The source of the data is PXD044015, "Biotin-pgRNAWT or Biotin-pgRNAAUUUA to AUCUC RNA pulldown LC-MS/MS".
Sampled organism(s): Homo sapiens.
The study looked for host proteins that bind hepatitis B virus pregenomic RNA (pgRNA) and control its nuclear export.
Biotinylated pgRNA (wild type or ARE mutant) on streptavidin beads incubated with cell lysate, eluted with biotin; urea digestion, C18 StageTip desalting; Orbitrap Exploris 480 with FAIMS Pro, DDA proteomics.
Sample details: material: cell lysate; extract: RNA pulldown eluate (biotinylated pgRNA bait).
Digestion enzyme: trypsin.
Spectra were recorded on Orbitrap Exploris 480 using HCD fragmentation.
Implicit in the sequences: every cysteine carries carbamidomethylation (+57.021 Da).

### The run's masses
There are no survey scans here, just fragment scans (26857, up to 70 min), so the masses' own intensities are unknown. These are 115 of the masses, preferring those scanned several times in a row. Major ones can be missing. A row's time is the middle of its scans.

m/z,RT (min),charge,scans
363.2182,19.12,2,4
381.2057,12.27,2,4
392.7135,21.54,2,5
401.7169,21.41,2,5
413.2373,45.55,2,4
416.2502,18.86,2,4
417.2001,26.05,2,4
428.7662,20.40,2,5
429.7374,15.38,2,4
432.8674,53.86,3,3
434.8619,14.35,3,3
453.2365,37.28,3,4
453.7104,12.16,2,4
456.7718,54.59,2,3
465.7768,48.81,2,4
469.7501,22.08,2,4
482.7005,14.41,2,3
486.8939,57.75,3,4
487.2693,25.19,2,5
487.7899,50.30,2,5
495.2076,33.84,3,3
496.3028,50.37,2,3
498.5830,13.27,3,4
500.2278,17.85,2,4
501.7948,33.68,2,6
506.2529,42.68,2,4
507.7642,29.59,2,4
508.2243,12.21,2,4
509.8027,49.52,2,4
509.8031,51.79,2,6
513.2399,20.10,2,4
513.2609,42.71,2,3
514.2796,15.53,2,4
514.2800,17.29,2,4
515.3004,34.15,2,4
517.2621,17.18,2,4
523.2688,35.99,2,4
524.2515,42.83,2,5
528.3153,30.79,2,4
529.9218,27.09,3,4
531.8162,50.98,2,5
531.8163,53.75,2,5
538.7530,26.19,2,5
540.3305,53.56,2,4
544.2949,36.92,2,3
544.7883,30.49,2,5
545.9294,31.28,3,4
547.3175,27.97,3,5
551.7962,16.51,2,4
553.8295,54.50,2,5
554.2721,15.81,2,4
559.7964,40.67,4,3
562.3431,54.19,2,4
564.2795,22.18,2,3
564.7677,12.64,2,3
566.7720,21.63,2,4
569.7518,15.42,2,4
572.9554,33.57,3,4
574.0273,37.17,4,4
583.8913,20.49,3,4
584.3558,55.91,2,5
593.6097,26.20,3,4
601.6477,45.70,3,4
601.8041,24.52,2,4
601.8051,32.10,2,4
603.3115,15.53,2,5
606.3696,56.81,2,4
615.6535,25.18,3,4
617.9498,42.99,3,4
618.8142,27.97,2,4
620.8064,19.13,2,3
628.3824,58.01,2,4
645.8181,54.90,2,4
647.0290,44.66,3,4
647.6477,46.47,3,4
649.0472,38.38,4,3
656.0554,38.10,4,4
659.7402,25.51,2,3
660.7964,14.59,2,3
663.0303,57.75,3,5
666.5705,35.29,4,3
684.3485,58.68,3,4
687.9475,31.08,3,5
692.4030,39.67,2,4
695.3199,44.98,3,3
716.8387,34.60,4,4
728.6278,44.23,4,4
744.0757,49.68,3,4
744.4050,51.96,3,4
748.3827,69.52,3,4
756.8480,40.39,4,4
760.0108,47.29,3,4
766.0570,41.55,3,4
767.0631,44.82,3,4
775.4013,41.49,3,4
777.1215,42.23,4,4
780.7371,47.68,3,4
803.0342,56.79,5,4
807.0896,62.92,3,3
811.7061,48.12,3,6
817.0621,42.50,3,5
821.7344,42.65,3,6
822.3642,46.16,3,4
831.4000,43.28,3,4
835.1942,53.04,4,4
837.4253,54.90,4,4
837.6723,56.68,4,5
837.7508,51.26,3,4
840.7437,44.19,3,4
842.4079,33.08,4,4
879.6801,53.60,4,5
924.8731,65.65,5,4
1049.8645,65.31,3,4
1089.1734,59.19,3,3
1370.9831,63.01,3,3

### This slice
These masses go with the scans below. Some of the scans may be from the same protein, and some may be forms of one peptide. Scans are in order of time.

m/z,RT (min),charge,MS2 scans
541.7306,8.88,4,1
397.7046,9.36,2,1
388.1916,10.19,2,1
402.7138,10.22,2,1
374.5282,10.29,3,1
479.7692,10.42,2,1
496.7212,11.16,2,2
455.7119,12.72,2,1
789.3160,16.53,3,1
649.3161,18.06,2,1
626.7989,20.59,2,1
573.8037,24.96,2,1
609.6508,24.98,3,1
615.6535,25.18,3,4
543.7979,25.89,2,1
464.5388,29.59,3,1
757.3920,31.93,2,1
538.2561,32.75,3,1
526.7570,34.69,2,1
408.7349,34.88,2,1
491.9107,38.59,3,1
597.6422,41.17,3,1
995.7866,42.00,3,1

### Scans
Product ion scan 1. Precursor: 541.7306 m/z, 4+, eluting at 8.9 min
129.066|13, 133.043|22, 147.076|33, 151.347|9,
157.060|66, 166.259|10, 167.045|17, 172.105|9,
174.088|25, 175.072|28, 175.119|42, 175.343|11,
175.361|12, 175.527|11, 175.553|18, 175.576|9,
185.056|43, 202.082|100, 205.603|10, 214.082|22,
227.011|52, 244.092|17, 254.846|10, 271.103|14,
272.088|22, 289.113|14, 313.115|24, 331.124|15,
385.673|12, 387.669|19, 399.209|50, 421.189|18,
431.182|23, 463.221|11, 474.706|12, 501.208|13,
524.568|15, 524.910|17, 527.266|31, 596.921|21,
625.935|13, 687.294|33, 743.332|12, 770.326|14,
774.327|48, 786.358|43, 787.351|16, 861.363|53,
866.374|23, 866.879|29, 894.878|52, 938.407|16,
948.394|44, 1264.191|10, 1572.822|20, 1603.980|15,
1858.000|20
Ions assigned: 175.119 is y1 | 399.209 is y3 | 527.266 is y4 | 687.294 is y5 | 774.327 is y6 | 387.669 is y6²⁺ | 861.363 is y7 | 431.182 is y7²⁺ | 948.394 is y8 | 474.706 is y8²⁺ | 421.189 is y11³⁺ | 786.358 is y14²⁺ | 524.568 is y14³⁺ | 866.374 is y15²⁺ | 894.878 is y16²⁺ | 596.921 is y16³⁺ | 938.407 is y17²⁺ | 625.935 is y17³⁺ | 202.082 is b2 | 289.113 is b3 | 501.208 is y9-H2O²⁺ | 185.056 is b2-NH3 | 271.103 is b3-H2O | 272.088 is b3-NH3 | 174.088 is a2 | 147.076 is int. SS-CO | 157.060 is int. SS-H2O | 175.072 is int. SS | 133.043 is imm C(cam) | 866.879 is y15²⁺ isotope
Call: SNSSGCGRPQNASSSCQSHR (firm, 99%)
Protein: Filaggrin-2 (FLG2, Q5D862), a common contaminant

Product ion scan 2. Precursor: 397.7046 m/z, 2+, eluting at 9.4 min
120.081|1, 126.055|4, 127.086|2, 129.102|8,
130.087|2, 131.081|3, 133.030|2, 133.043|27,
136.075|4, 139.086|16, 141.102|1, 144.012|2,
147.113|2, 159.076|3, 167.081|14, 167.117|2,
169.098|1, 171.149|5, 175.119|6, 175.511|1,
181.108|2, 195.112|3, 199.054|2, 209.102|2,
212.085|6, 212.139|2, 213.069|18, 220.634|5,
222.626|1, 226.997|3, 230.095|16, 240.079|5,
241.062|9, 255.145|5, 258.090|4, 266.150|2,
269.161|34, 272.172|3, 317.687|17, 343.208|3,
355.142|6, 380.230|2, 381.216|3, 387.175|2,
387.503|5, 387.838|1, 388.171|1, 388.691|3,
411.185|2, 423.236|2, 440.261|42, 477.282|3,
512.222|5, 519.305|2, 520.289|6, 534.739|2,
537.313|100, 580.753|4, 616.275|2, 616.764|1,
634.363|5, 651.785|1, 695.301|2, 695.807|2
Ions assigned: 175.119 is y1 | 272.172 is y2 | 343.208 is y3 | 440.261 is y4 | 220.634 is y4²⁺ | 537.313 is y5 | 269.161 is y5²⁺ | 634.363 is y6 | 317.687 is y6²⁺ | 258.090 is b2 | 355.142 is b3 | 255.145 is y2-NH3 | 423.236 is y4-NH3 | 520.289 is y5-NH3 | 240.079 is b2-H2O | 133.043 is a1 | 230.095 is a2 | 141.102 is int. PA-CO | 167.117 is int. PP-CO | 169.098 is int. PA | 195.112 is int. PP | 266.150 is int. PPA
Call: CPPPAPR (good, 90%)
Protein: Keratinocyte proline-rich protein (KPRP, Q5T749) (or a close relative), a common contaminant

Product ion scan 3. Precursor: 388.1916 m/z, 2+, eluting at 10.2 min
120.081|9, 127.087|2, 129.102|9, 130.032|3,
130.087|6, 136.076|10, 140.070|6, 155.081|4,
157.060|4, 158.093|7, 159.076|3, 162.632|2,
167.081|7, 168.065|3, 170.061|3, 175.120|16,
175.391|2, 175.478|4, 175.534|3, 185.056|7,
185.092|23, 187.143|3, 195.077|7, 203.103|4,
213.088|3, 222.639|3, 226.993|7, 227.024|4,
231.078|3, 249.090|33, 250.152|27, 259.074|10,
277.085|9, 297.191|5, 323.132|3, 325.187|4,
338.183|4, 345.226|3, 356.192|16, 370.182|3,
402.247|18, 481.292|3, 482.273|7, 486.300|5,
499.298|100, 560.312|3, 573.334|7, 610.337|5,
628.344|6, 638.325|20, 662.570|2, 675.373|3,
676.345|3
Ions assigned: 175.120 is y1 | 345.226 is y3 | 402.247 is y4 | 499.298 is y5 | 250.152 is y5²⁺ | 628.344 is y6 | 277.085 is b2 | 158.093 is y1-NH3 | 482.273 is y5-NH3 | 610.337 is y6-H2O | 213.088 is b2-CH4SO | 259.074 is b2-H2O | 249.090 is a2 | 356.192 is prec-CH4SO²⁺ | 127.087 is int. PG-CO | 155.081 is int. PG | 325.187 is int. PGGL
Call: M(+15.99)EPGGLR (firm, 99%)
Protein: F-box only protein 50 (NCCRP1, Q6ZVX7)

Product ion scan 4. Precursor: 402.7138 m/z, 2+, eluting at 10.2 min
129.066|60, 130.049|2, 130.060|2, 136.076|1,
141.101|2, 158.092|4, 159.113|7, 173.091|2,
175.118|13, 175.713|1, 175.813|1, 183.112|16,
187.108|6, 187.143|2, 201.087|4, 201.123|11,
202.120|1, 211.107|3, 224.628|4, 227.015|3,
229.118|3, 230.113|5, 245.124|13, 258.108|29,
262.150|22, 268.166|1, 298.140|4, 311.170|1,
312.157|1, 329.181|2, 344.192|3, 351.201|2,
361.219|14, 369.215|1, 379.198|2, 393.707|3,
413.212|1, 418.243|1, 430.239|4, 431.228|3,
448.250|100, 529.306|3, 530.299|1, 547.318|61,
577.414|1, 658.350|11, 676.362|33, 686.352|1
Ions assigned: 175.118 is y1 | 361.219 is y3 | 448.250 is y4 | 224.628 is y4²⁺ | 547.318 is y5 | 676.362 is y6 | 258.108 is b2 | 158.092 is y1-NH3 | 344.192 is y3-NH3 | 430.239 is y4-H2O | 431.228 is y4-NH3 | 529.306 is y5-H2O | 658.350 is y6-H2O | 230.113 is a2 | 329.181 is a3 | 393.707 is prec-H2O²⁺ | 159.113 is int. VS-CO | 187.108 is int. VS | 201.123 is int. EV-CO | 211.107 is int. EV-H2O | 229.118 is int. EV
Call: QEVSSVR (firm, 98%)
Protein: Rho GTPase-activating protein 7 (DLC1, Q96QB1)

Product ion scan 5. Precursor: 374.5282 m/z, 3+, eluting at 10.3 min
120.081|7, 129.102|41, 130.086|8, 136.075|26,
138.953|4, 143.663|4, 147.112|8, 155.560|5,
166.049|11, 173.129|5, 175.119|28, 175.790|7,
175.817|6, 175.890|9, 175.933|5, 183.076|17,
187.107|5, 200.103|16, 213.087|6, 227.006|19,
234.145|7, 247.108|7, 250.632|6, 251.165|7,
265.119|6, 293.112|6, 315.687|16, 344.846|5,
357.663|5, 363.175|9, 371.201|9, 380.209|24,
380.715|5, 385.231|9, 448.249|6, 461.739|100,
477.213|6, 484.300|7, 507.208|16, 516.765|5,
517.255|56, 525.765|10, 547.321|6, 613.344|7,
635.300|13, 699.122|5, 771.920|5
Ions assigned: 175.119 is y1 | 251.165 is y4²⁺ | 315.687 is y5²⁺ | 380.209 is y6²⁺ | 461.739 is y7²⁺ | 525.765 is y8²⁺ | 200.103 is b2 | 385.231 is y3-NH3 | 484.300 is y4-NH3 | 613.344 is y5-NH3 | 371.201 is y6-H2O²⁺ | 516.765 is y8-H2O²⁺ | 517.255 is y8-NH3²⁺ | 183.076 is b2-NH3 | 265.119 is int. YE-CO | 293.112 is int. YE | 136.075 is imm Y
Call: AQYEEVARR (firm, 99%)
Protein: Keratin, type II cuticular Hb4 (KRT84, Q9NSB2) (or a close relative), a common contaminant

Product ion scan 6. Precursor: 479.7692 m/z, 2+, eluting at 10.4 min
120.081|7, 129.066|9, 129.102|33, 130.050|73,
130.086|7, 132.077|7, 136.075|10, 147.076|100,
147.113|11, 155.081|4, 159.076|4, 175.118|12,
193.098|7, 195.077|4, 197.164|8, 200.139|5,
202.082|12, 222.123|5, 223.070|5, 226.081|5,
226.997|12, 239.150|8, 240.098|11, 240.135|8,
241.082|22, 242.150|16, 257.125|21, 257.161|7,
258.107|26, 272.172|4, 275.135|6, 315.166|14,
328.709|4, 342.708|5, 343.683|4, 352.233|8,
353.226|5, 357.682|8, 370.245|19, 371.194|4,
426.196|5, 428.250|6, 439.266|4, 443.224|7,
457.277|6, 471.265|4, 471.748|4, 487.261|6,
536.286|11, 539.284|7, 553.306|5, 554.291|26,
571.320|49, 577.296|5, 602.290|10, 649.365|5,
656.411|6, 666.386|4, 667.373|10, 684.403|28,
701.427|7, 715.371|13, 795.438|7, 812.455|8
Ions assigned: 147.076 is y1 | 275.135 is y2 | 257.161 is b2 | 370.245 is b3 | 457.277 is b4 | 571.320 is b5 | 684.403 is b6 | 342.708 is b6²⁺ | 812.455 is b7 | 129.066 is y1-H2O | 130.050 is y1-NH3 | 257.125 is y2-H2O | 258.107 is y2-NH3 | 371.194 is y3-NH3 | 239.150 is b2-H2O | 240.135 is b2-NH3 | 352.233 is b3-H2O | 439.266 is b4-H2O | 553.306 is b5-H2O | 554.291 is b5-NH3 | 667.373 is b6-NH3 | 795.438 is b7-NH3 | 656.411 is a6 | 202.082 is int. SN | 242.150 is int. QI | 315.166 is int. ISN | 428.250 is int. ISNL | 443.224 is int. QISN
Call: KQISNLQQ (firm, 99%)
Protein: Keratin, type II cytoskeletal 1 (KRT1, P04264) (or a close relative), a common contaminant

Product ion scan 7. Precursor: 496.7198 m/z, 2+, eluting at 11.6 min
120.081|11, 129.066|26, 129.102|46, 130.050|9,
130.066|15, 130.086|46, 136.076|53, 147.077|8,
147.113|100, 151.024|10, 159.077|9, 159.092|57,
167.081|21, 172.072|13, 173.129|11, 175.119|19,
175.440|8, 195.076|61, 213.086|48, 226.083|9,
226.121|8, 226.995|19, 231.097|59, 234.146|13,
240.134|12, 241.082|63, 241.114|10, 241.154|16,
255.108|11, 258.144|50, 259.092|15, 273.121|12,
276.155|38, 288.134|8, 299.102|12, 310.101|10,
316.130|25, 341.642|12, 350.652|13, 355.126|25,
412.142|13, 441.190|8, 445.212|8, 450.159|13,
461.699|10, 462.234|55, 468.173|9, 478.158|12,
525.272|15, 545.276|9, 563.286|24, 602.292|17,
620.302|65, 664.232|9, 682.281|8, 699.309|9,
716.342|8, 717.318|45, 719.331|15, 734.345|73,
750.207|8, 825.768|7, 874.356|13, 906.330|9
Ions assigned: 147.113 is y1 | 276.155 is y2 | 462.234 is y3 | 563.286 is y4 | 620.302 is y5 | 734.345 is y6 | 259.092 is b2 | 129.102 is y1-H2O | 130.086 is y1-NH3 | 258.144 is y2-H2O | 445.212 is y3-NH3 | 545.276 is y4-H2O | 602.292 is y5-H2O | 716.342 is y6-H2O | 717.318 is y6-NH3 | 241.082 is b2-H2O | 355.126 is b3-H2O | 412.142 is b4-H2O | 231.097 is a2 | 159.077 is int. GT | 172.072 is int. NG | 255.108 is int. NGT-H2O | 273.121 is int. NGT | 288.134 is int. TW | 316.130 is int. WE | 159.092 is imm W
Call: EENGTWEK (firm, 99%)
Protein: Protein SEC13 homolog (SEC13, P55735)

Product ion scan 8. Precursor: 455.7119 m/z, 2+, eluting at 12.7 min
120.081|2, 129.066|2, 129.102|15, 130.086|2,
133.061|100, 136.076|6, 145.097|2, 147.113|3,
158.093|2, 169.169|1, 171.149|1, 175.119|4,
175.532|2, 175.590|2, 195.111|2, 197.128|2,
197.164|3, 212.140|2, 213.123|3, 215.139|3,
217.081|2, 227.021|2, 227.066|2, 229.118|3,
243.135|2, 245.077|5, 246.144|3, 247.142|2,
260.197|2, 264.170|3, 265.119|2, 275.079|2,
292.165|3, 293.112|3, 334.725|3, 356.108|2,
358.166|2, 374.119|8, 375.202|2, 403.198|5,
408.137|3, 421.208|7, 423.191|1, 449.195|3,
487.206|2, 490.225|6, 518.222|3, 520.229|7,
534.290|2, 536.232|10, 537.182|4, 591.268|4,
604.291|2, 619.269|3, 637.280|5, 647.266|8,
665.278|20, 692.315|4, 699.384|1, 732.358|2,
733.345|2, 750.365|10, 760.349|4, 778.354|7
Ions assigned: 133.061 is y1 | 246.144 is y2 | 292.165 is b2 | 421.208 is b3 | 536.232 is b4 | 665.278 is b5 | 778.354 is b6 | 229.118 is y2-NH3 | 403.198 is b3-H2O | 518.222 is b4-H2O | 647.266 is b5-H2O | 760.349 is b6-H2O | 264.170 is a2 | 637.280 is a5 | 750.365 is a6 | 215.139 is int. EI-CO | 217.081 is int. ED-CO | 227.066 is int. ED-H2O | 243.135 is int. EI | 245.077 is int. ED | 265.119 is int. YE-CO | 293.112 is int. YE | 356.108 is int. EDE-H2O | 374.119 is int. EDE | 408.137 is int. YED | 487.206 is int. EDEI | 537.182 is int. YEDE | 136.076 is imm Y
Call: KYEDEIN (good, 95%)
Protein: Keratin, type II cytoskeletal 1 (KRT1, P04264) (or a close relative), a common contaminant

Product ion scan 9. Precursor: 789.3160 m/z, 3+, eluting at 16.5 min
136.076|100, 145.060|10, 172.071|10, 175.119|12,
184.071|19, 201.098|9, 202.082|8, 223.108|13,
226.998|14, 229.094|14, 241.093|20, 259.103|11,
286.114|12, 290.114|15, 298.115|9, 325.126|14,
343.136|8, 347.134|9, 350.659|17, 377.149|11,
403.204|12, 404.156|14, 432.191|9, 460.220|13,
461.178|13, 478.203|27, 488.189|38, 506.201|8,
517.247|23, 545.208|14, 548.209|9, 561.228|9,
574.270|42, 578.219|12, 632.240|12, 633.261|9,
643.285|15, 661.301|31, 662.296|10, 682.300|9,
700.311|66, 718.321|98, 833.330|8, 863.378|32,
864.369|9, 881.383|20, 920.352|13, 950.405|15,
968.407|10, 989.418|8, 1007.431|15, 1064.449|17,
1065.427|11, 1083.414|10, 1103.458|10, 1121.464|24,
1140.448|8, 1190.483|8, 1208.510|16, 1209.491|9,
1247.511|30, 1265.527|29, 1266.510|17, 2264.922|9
Ions assigned: none made
Call: none found

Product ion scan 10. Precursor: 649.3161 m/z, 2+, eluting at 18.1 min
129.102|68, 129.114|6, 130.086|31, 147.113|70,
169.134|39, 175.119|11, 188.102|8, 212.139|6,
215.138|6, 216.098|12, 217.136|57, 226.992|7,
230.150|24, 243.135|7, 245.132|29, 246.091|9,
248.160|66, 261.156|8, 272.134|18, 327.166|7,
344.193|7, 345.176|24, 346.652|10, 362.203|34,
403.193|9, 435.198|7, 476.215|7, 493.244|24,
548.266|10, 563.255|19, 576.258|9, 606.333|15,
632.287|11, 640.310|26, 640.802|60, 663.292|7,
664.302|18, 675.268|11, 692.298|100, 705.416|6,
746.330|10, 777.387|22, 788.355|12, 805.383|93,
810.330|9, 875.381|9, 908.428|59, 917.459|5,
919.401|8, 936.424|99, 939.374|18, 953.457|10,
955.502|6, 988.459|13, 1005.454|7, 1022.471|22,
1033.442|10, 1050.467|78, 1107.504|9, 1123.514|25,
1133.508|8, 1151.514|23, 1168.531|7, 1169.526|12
Ions assigned: 147.113 is y1 | 248.160 is y2 | 362.203 is y3 | 493.244 is y4 | 606.333 is y5 | 272.134 is b2 | 435.198 is b3 | 563.255 is b4 | 692.298 is b5 | 346.652 is b5²⁺ | 805.383 is b6 | 403.193 is b6²⁺ | 936.424 is b7 | 1050.467 is b8 | 1151.514 is b9 | 576.258 is b9²⁺ | 129.102 is y1-H2O | 130.086 is y1-NH3 | 230.150 is y2-H2O | 344.193 is y3-H2O | 345.176 is y3-NH3 | 476.215 is y4-NH3 | 1123.514 is y9-H2O | 675.268 is b5-NH3 | 788.355 is b6-NH3 | 919.401 is b7-NH3 | 1033.442 is b8-NH3 | 1133.508 is b9-H2O | 129.114 is a1 | 664.302 is a5 | 777.387 is a6 | 908.428 is a7 | 1022.471 is a8 | 640.310 is prec-H2O²⁺ | 640.802 is prec-NH3²⁺ | 188.102 is int. NT-CO | 215.138 is int. EL-CO | 216.098 is int. NT | 217.136 is int. LM-CO | 243.135 is int. EL | 245.132 is int. LM | 246.091 is int. MN
Call: RDYQELMNTK (firm, 99%)
Protein: Keratin, type II cytoskeletal 1 (KRT1, P04264) (or a close relative), a common contaminant

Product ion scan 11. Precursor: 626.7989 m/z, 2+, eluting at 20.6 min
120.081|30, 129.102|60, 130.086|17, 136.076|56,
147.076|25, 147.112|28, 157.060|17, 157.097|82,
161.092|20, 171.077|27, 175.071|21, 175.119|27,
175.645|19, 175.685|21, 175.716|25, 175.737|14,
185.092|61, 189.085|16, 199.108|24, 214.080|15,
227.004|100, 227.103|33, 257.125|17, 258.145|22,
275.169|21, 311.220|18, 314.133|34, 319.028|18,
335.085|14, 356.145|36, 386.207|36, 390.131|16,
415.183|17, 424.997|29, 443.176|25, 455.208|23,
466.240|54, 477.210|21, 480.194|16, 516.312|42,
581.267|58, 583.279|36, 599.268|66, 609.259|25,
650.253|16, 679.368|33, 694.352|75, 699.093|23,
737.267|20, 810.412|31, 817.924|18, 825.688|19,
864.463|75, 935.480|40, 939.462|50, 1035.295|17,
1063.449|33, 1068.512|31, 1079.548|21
Ions assigned: 147.112 is y1 | 275.169 is y2 | 516.312 is y4 | 679.368 is y5 | 810.412 is y6 | 939.462 is y7 | 1068.512 is y8 | 583.279 is y9²⁺ | 185.092 is b2 | 314.133 is b3 | 443.176 is b4 | 737.267 is b6 | 129.102 is y1-H2O | 130.086 is y1-NH3 | 258.145 is y2-NH3 | 386.207 is y3-NH3 | 157.097 is a2 | 415.183 is a4 | 356.145 is int. PEE | 390.131 is int. EEM | 136.076 is imm Y
Call: SPEEMYIQQK (firm, 99%)
Protein: Beta-catenin-interacting protein 1 (CTNNBIP1, Q9NSA3)

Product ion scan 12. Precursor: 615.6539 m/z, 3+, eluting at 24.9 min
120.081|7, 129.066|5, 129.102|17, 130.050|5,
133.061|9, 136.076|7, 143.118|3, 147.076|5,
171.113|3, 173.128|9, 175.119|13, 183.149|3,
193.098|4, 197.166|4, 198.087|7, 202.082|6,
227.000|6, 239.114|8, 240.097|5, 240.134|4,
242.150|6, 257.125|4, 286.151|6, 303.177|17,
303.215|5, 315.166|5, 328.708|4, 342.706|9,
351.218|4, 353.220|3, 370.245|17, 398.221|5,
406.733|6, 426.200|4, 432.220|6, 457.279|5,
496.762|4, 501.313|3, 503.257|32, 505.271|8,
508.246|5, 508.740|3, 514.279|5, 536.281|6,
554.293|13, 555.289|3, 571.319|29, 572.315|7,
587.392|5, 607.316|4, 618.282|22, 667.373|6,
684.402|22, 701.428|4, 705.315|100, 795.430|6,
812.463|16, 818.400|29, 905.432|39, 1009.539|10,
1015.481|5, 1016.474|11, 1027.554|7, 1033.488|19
Relative to scan 6, the neutral mass is about 886.42 Da heavier. Recurring here: scan 6's b3, b4, b5, b6, b6²⁺ and b7. Shifted by that mass: that scan's y1 to 1033.488 (y9 here).
Ions assigned: 175.119 is y1 | 303.177 is y2 | 432.220 is y3 | 503.257 is y4 | 618.282 is y5 | 705.315 is y6 | 818.400 is y7 | 905.432 is y8 | 1033.488 is y9 | 370.245 is b3 | 457.279 is b4 | 571.319 is b5 | 684.402 is b6 | 342.706 is b6²⁺ | 812.463 is b7 | 406.733 is b7²⁺ | 1027.554 is b9 | 514.279 is b9²⁺ | 286.151 is y2-NH3 | 1015.481 is y9-H2O | 1016.474 is y9-NH3 | 508.246 is y9-H2O²⁺ | 508.740 is y9-NH3²⁺ | 240.134 is b2-NH3 | 120.081 is b2-H2O²⁺ | 353.220 is b3-NH3 | 554.293 is b5-NH3 | 667.373 is b6-NH3 | 795.430 is b7-NH3 | 398.221 is b7-NH3²⁺ | 1009.539 is b9-H2O | 505.271 is b9-H2O²⁺ | 202.082 is int. SN | 242.150 is int. QI | 257.125 is int. QQ | 315.166 is int. ISN
Call: KQISNLQQSISDAEQR (firm, 99%)
Protein: Keratin, type II cytoskeletal 1 (KRT1, P04264) (or a close relative), a common contaminant

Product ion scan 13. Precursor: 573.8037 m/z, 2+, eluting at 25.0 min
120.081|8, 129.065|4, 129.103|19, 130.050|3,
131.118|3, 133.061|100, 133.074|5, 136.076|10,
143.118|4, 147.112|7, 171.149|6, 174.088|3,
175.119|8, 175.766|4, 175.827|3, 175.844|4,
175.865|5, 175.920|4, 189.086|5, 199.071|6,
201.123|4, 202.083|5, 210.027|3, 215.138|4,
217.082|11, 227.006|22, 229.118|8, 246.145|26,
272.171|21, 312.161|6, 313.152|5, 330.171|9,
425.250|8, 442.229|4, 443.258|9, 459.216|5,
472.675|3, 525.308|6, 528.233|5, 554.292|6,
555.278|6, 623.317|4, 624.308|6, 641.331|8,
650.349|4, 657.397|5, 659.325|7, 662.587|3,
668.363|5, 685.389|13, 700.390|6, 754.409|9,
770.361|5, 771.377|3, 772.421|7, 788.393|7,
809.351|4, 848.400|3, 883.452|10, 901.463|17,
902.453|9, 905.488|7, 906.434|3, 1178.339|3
Ions assigned: 133.061 is y1 | 246.145 is y2 | 202.083 is b2 | 443.258 is b4 | 685.389 is b6 | 772.421 is b7 | 901.463 is b8 | 229.118 is y2-NH3 | 313.152 is b3-NH3 | 425.250 is b4-H2O | 554.292 is b5-H2O | 555.278 is b5-NH3 | 668.363 is b6-NH3 | 754.409 is b7-H2O | 883.452 is b8-H2O | 442.229 is b8-H2O²⁺ | 174.088 is a2 | 657.397 is a6 | 189.086 is int. SE-CO | 199.071 is int. SE-H2O | 201.123 is int. IS | 217.082 is int. SE
Call: NSKIEISELN (firm, 99%)
Protein: Keratin, type II cytoskeletal 1 (KRT1, P04264) (or a close relative), a common contaminant

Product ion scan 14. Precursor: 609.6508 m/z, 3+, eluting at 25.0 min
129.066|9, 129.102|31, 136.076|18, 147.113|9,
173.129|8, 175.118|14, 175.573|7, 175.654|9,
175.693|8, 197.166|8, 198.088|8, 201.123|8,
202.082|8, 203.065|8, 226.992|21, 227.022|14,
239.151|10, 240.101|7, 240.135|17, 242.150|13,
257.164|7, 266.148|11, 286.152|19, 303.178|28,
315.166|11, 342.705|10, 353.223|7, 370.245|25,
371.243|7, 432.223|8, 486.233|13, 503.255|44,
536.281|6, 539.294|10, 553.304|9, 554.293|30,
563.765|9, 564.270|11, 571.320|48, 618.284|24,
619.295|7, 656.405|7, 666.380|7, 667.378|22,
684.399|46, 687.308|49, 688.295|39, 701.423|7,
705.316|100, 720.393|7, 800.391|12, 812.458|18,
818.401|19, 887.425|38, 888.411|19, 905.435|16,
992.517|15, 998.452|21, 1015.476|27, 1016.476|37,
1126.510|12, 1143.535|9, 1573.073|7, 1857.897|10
Compared with scan 12, this peptide measures about 18.01 Da lighter. Shared peaks include scan 12's b7, y1, y2, y3, y4, y5, y6 and y7. Moved by the same mass: scan 12's y8 to 887.425, y9 to 1015.476.
Ions assigned: 175.118 is y1 | 303.178 is y2 | 432.223 is y3 | 503.255 is y4 | 618.284 is y5 | 705.316 is y6 | 818.401 is y7 | 887.425 is y8 | 1015.476 is y9 | 1143.535 is y10 | 257.164 is b2 | 370.245 is b3 | 571.320 is b5 | 684.399 is b6 | 342.705 is b6²⁺ | 812.458 is b7 | 286.152 is y2-NH3 | 486.233 is y4-NH3 | 687.308 is y6-H2O | 688.295 is y6-NH3 | 800.391 is y7-H2O | 998.452 is y9-NH3 | 1126.510 is y10-NH3 | 563.765 is y10-NH3²⁺ | 239.151 is b2-H2O | 240.135 is b2-NH3 | 353.223 is b3-NH3 | 553.304 is b5-H2O | 554.293 is b5-NH3 | 667.378 is b6-NH3 | 992.517 is b9-NH3 | 656.405 is a6 | 173.129 is int. IS-CO | 198.088 is int. QS(-18.01) | 201.123 is int. IS | 202.082 is int. SN | 203.065 is int. SD | 242.150 is int. QI | 315.166 is int. ISN | 564.270 is y10-NH3²⁺ isotope
Call: KQISNLQQS(-18.01)ISDAEQR (good, 85%)
Protein: Keratin, type II cytoskeletal 1 (KRT1, P04264) (or a close relative), a common contaminant

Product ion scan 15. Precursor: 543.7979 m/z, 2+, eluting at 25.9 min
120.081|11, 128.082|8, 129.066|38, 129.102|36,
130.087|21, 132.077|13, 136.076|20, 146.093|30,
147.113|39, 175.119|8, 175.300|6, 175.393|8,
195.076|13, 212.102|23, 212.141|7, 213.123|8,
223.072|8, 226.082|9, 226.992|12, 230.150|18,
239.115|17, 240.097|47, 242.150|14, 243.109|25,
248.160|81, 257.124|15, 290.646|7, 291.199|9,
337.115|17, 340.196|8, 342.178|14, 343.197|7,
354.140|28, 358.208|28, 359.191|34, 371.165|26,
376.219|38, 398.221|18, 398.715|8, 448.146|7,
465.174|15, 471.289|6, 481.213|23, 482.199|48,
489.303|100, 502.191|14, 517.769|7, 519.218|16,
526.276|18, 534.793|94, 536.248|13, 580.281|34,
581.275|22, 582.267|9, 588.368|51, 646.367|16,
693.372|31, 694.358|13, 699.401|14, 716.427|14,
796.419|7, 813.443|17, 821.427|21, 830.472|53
Ions assigned: 147.113 is y1 | 248.160 is y2 | 376.219 is y3 | 489.303 is y4 | 588.368 is y5 | 716.427 is y6 | 830.472 is y7 | 257.124 is b2 | 371.165 is b3 | 129.102 is y1-H2O | 130.087 is y1-NH3 | 230.150 is y2-H2O | 358.208 is y3-H2O | 359.191 is y3-NH3 | 471.289 is y4-H2O | 699.401 is y6-NH3 | 813.443 is y7-NH3 | 239.115 is b2-H2O | 240.097 is b2-NH3 | 354.140 is b3-NH3 | 481.213 is b4-H2O | 482.199 is b4-NH3 | 580.281 is b5-H2O | 693.372 is b6-H2O | 821.427 is b7-H2O | 534.793 is prec-H2O²⁺ | 242.150 is int. LQ | 243.109 is int. QN | 342.178 is int. NQV | 343.197 is int. LQT
Call: QQNQVLQTK (firm, 99%)
Protein: Keratin, type II cytoskeletal 1 (KRT1, P04264) (or a close relative), a common contaminant

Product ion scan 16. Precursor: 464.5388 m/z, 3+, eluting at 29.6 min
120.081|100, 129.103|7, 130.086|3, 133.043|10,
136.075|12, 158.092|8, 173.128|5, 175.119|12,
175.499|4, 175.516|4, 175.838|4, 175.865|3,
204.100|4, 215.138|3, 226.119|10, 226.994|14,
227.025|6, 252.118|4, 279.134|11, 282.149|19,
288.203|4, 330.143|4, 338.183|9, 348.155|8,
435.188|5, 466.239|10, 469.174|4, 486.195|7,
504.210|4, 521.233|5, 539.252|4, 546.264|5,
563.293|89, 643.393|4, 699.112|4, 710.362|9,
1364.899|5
Ions assigned: 175.119 is y1 | 338.183 is y2 | 466.239 is y3 | 563.293 is y4 | 282.149 is y4²⁺ | 710.362 is y5 | 348.155 is b3 | 435.188 is b4 | 158.092 is y1-NH3 | 546.264 is y4-NH3 | 330.143 is b3-H2O | 504.210 is b5-H2O | 226.119 is int. PQ | 120.081 is imm F | 133.043 is imm C(cam) | 136.075 is imm Y
Call: PSYSSCFPQYR (firm, 99%)
Protein: Keratinocyte proline-rich protein (KPRP, Q5T749) (or a close relative), a common contaminant

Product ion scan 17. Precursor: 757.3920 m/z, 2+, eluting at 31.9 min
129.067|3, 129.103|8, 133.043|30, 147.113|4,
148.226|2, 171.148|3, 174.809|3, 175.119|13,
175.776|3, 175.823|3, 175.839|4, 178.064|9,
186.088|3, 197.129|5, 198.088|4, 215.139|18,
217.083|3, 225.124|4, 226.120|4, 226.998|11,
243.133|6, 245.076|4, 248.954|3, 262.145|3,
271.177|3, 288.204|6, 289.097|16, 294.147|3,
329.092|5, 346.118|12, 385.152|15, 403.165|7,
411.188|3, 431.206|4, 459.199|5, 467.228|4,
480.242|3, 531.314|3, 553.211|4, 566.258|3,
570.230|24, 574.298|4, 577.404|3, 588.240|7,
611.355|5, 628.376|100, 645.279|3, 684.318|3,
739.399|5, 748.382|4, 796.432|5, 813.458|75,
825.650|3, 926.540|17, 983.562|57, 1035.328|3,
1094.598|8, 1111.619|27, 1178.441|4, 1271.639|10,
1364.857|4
Ions assigned: 175.119 is y1 | 288.204 is y2 | 628.376 is y6 | 813.458 is y8 | 926.540 is y9 | 983.562 is y10 | 1111.619 is y11 | 1271.639 is y12 | 243.133 is b2 | 403.165 is b3 | 588.240 is b5 | 271.177 is y2-NH3 | 611.355 is y6-NH3 | 796.432 is y8-NH3 | 1094.598 is y11-NH3 | 225.124 is b2-H2O | 385.152 is b3-H2O | 570.230 is b5-H2O | 215.139 is a2 | 748.382 is prec-H2O²⁺ | 186.088 is int. QG | 226.120 is int. QP | 289.097 is int. CQ | 346.118 is int. CQG | 459.199 is int. LCQG | 133.043 is imm C(cam)
Call: ELCQGLGQPGSVLR (firm, 99%)
Protein: Ribonuclease inhibitor (RNH1, P13489)

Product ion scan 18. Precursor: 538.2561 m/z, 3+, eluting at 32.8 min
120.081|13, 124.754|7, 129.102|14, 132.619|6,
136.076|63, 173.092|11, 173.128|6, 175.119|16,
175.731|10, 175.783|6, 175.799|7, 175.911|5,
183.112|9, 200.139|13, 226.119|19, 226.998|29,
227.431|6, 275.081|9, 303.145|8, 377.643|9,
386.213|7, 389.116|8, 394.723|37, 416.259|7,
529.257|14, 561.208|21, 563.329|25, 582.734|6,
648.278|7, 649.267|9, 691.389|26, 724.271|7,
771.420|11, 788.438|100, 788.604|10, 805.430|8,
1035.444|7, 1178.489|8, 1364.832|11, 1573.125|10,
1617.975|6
Ions assigned: 175.119 is y1 | 416.259 is y3 | 563.329 is y4 | 691.389 is y5 | 788.438 is y6 | 394.723 is y6²⁺ | 173.092 is b2 | 561.208 is b5 | 724.271 is b6 | 771.420 is y6-NH3 | 386.213 is y6-NH3²⁺ | 226.119 is int. PQ | 275.081 is int. CN | 120.081 is imm F | 136.076 is imm Y
Call: ATCNNYTPQFQLR (firm, 99%)
Protein: Keratinocyte proline-rich protein (KPRP, Q5T749) (or a close relative), a common contaminant

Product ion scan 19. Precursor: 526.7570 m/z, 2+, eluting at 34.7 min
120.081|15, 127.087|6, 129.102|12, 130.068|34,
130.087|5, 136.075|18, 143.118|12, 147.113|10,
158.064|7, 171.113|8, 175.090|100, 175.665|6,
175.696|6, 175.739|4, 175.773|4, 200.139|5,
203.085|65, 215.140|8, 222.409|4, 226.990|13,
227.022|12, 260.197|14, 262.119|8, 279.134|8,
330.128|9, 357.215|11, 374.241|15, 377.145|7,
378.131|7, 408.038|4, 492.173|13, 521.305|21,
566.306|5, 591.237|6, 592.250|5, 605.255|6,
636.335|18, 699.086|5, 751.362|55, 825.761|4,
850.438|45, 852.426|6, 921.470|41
Ions assigned: 147.113 is y1 | 260.197 is y2 | 374.241 is y3 | 521.305 is y4 | 636.335 is y5 | 751.362 is y6 | 850.438 is y7 | 921.470 is y8 | 203.085 is b2 | 129.102 is y1-H2O | 130.087 is y1-NH3 | 357.215 is y3-NH3 | 175.090 is a2 | 143.118 is int. AV-CO | 171.113 is int. AV | 262.119 is int. FN | 330.128 is int. VDD | 377.145 is int. DFN | 378.131 is int. DDF | 492.173 is int. DDFN | 120.081 is imm F
Call: MAVDDFNLK (firm, 99%)
Protein: Keratin, type I cytoskeletal 23 (KRT23, Q9C075) (or a close relative), a common contaminant

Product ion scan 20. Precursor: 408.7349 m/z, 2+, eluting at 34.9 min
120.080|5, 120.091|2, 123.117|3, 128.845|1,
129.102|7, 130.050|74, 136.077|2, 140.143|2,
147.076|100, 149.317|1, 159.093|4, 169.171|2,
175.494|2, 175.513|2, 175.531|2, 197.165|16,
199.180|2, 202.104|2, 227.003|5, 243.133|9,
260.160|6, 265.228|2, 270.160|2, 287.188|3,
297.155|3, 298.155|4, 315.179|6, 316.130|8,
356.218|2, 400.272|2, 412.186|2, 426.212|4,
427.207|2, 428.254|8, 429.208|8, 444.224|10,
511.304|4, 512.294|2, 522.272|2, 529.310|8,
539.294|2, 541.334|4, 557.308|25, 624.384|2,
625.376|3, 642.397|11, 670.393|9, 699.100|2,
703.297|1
Ions assigned: 147.076 is y1 | 260.160 is y2 | 444.224 is b4 | 557.308 is b5 | 670.393 is b6 | 130.050 is y1-NH3 | 243.133 is y2-NH3 | 356.218 is y3-NH3 | 426.212 is b4-H2O | 539.294 is b5-H2O | 529.310 is a5 | 642.397 is a6 | 315.179 is int. RAS
Call: ERASLIQ (speculative, 35%); ERASLLQ (speculative, 35%)
These differ only by I and L, which have the same mass.
Protein: 14-3-3 protein sigma (SFN, P31947) (or a close relative), if the peptide is right

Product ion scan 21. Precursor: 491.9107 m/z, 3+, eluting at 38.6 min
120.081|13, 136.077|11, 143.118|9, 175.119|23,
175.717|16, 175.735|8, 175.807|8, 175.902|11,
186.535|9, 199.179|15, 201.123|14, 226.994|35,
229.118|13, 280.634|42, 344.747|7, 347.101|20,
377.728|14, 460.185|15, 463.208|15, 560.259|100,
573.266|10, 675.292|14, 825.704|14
Ions assigned: 175.119 is y1 | 463.208 is y3 | 560.259 is y4 | 280.634 is y4²⁺ | 675.292 is y5 | 573.266 is b5 | 199.179 is a2 | 201.123 is int. LD-CO | 229.118 is int. LD | 347.101 is int. CEG | 460.185 is int. LCEG
Call: LLCEGLLDPQCR (good, 90%)
Protein: Ribonuclease inhibitor (RNH1, P13489)

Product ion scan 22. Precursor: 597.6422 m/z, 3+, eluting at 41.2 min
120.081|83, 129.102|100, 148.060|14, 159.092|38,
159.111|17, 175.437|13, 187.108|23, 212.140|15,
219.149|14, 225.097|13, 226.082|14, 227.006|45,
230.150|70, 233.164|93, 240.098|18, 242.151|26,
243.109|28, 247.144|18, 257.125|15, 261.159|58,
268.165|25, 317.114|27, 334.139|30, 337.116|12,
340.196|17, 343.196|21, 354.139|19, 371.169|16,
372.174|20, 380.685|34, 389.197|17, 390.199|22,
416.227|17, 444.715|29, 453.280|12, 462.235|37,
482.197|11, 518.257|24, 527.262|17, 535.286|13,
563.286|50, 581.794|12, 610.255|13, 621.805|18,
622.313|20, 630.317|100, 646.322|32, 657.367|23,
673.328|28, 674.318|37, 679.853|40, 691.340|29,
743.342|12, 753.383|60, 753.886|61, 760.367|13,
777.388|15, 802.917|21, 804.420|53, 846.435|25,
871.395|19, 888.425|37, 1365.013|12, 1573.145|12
Ions assigned: 148.060 is y1 | 334.139 is y2 | 462.235 is y3 | 563.286 is y4 | 691.340 is y5 | 804.420 is y6 | 261.159 is b2 | 390.199 is b3 | 518.257 is b4 | 646.322 is b5 | 760.367 is b6 | 888.425 is b7 | 673.328 is y5-H2O | 674.318 is y5-NH3 | 743.342 is b6-NH3 | 871.395 is b7-NH3 | 233.164 is a2 | 343.196 is int. LQT | 371.169 is int. QQN | 416.227 is int. TKW | 120.081 is imm F | 159.092 is imm W
Call: FLEQQNQVLQTKWE (firm, 99%)
Protein: Keratin, type II cytoskeletal 1 (KRT1, P04264) (or a close relative), a common contaminant

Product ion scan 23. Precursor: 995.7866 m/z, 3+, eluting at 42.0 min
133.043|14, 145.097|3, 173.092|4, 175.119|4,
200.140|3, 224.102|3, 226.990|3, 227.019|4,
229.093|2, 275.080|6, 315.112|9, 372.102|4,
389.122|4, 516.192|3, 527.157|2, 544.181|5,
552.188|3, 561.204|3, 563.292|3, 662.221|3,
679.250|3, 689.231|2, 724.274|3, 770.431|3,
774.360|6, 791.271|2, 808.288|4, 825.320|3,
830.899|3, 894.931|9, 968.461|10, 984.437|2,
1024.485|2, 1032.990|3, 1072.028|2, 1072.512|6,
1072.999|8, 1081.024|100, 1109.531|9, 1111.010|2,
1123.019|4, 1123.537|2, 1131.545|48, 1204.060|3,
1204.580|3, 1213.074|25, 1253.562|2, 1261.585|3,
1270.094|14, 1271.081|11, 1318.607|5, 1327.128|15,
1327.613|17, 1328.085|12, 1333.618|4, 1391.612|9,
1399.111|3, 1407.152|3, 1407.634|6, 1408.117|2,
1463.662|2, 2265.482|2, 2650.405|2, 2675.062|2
Against scan 18, this peptide measures about 1372.59 Da heavier. The peaks in common include that scan's b2, b5, b6 and y1. Shifted by that mass, divided by the ion's charge: that scan's y6²⁺ to 1081.024 (y17²⁺ here).
Ions assigned: 175.119 is y1 | 563.292 is y4 | 1391.612 is y11 | 774.360 is y12²⁺ | 830.899 is y13²⁺ | 894.931 is y14²⁺ | 968.461 is y15²⁺ | 1081.024 is y17²⁺ | 1131.545 is y18²⁺ | 1213.074 is y19²⁺ | 1270.094 is y20²⁺ | 1327.128 is y21²⁺ | 1407.152 is y22²⁺ | 173.092 is b2 | 561.204 is b5 | 724.274 is b6 | 825.320 is b7 | 1072.028 is y17-H2O²⁺ | 1072.512 is y17-NH3²⁺ | 1123.019 is y18-NH3²⁺ | 1204.060 is y19-H2O²⁺ | 1261.585 is y20-NH3²⁺ | 1318.607 is y21-NH3²⁺ | 315.112 is b3-H2O | 544.181 is b5-NH3 | 808.288 is b7-NH3 | 145.097 is a2 | 229.093 is int. NN | 275.080 is int. CN | 389.122 is int. CNN | 552.188 is int. CNNY | 770.431 is int. PQFQLR | 133.043 is imm C(cam)
Call: ATCNNYTPQFQLRPSYSSCFPQYR (firm, 99%)
Protein: Keratinocyte proline-rich protein (KPRP, Q5T749) (or a close relative), a common contaminant

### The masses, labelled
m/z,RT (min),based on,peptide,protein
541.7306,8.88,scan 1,SNSSGCGRPQNASSSCQSHR,"FLG2, a contaminant"
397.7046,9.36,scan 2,CPPPAPR,"KPRP (or a close relative), a contaminant"
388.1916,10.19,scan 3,M(+15.99)EPGGLR,NCCRP1
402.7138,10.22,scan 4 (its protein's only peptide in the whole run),QEVSSVR,DLC1 (rests on one peptide)
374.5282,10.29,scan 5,AQYEEVARR,"KRT84 (or a close relative), a contaminant"
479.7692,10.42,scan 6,KQISNLQQ,"KRT1 (or a close relative), a contaminant"
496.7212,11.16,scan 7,EENGTWEK,SEC13
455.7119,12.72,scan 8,KYEDEIN,"KRT1 (or a close relative), a contaminant"
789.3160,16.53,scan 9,unassigned,-
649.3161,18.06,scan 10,RDYQELMNTK,"KRT1 (or a close relative), a contaminant"
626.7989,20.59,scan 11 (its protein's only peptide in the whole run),SPEEMYIQQK,CTNNBIP1 (rests on one peptide)
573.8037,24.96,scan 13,NSKIEISELN,"KRT1 (or a close relative), a contaminant"
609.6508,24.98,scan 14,KQISNLQQS(-18.01)ISDAEQR,"KRT1 (or a close relative), a contaminant"
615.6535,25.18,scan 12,KQISNLQQSISDAEQR,"KRT1 (or a close relative), a contaminant"
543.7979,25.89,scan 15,QQNQVLQTK,"KRT1 (or a close relative), a contaminant"
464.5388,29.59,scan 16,PSYSSCFPQYR,"KPRP (or a close relative), a contaminant"
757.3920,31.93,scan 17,ELCQGLGQPGSVLR,RNH1
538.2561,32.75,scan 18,ATCNNYTPQFQLR,"KPRP (or a close relative), a contaminant"
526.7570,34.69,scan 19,MAVDDFNLK,"KRT23 (or a close relative), a contaminant"
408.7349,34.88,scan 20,ERASLIQ (only a guess),"SFN (or a close relative), if the peptide is right"
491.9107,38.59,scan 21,LLCEGLLDPQCR,RNH1
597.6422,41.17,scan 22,FLEQQNQVLQTKWE,"KRT1 (or a close relative), a contaminant"
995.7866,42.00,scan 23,ATCNNYTPQFQLRPSYSSCFPQYR,"KPRP (or a close relative), a contaminant"

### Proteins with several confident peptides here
- Scans 2, 16, 18 and 23: 4 peptides of Keratinocyte proline-rich protein (KPRP, Q5T749), a common contaminant. These scans cover residues 199-222 and 399-405 of its 579 residues.
- Scans 6, 8, 10, 12, 13, 14, 15 and 22: 7 peptides of Keratin, type II cytoskeletal 1 (KRT1, P04264), a common contaminant. These scans cover residues 200-213, 269-275, 393-402, 417-432 and 463-472 of its 644 residues. 3 of the peptides could also come from a close relative.
- Scans 17 and 21: 2 peptides of Ribonuclease inhibitor (RNH1, P13489). These scans cover residues 132-143 and 360-373 of its 461 residues.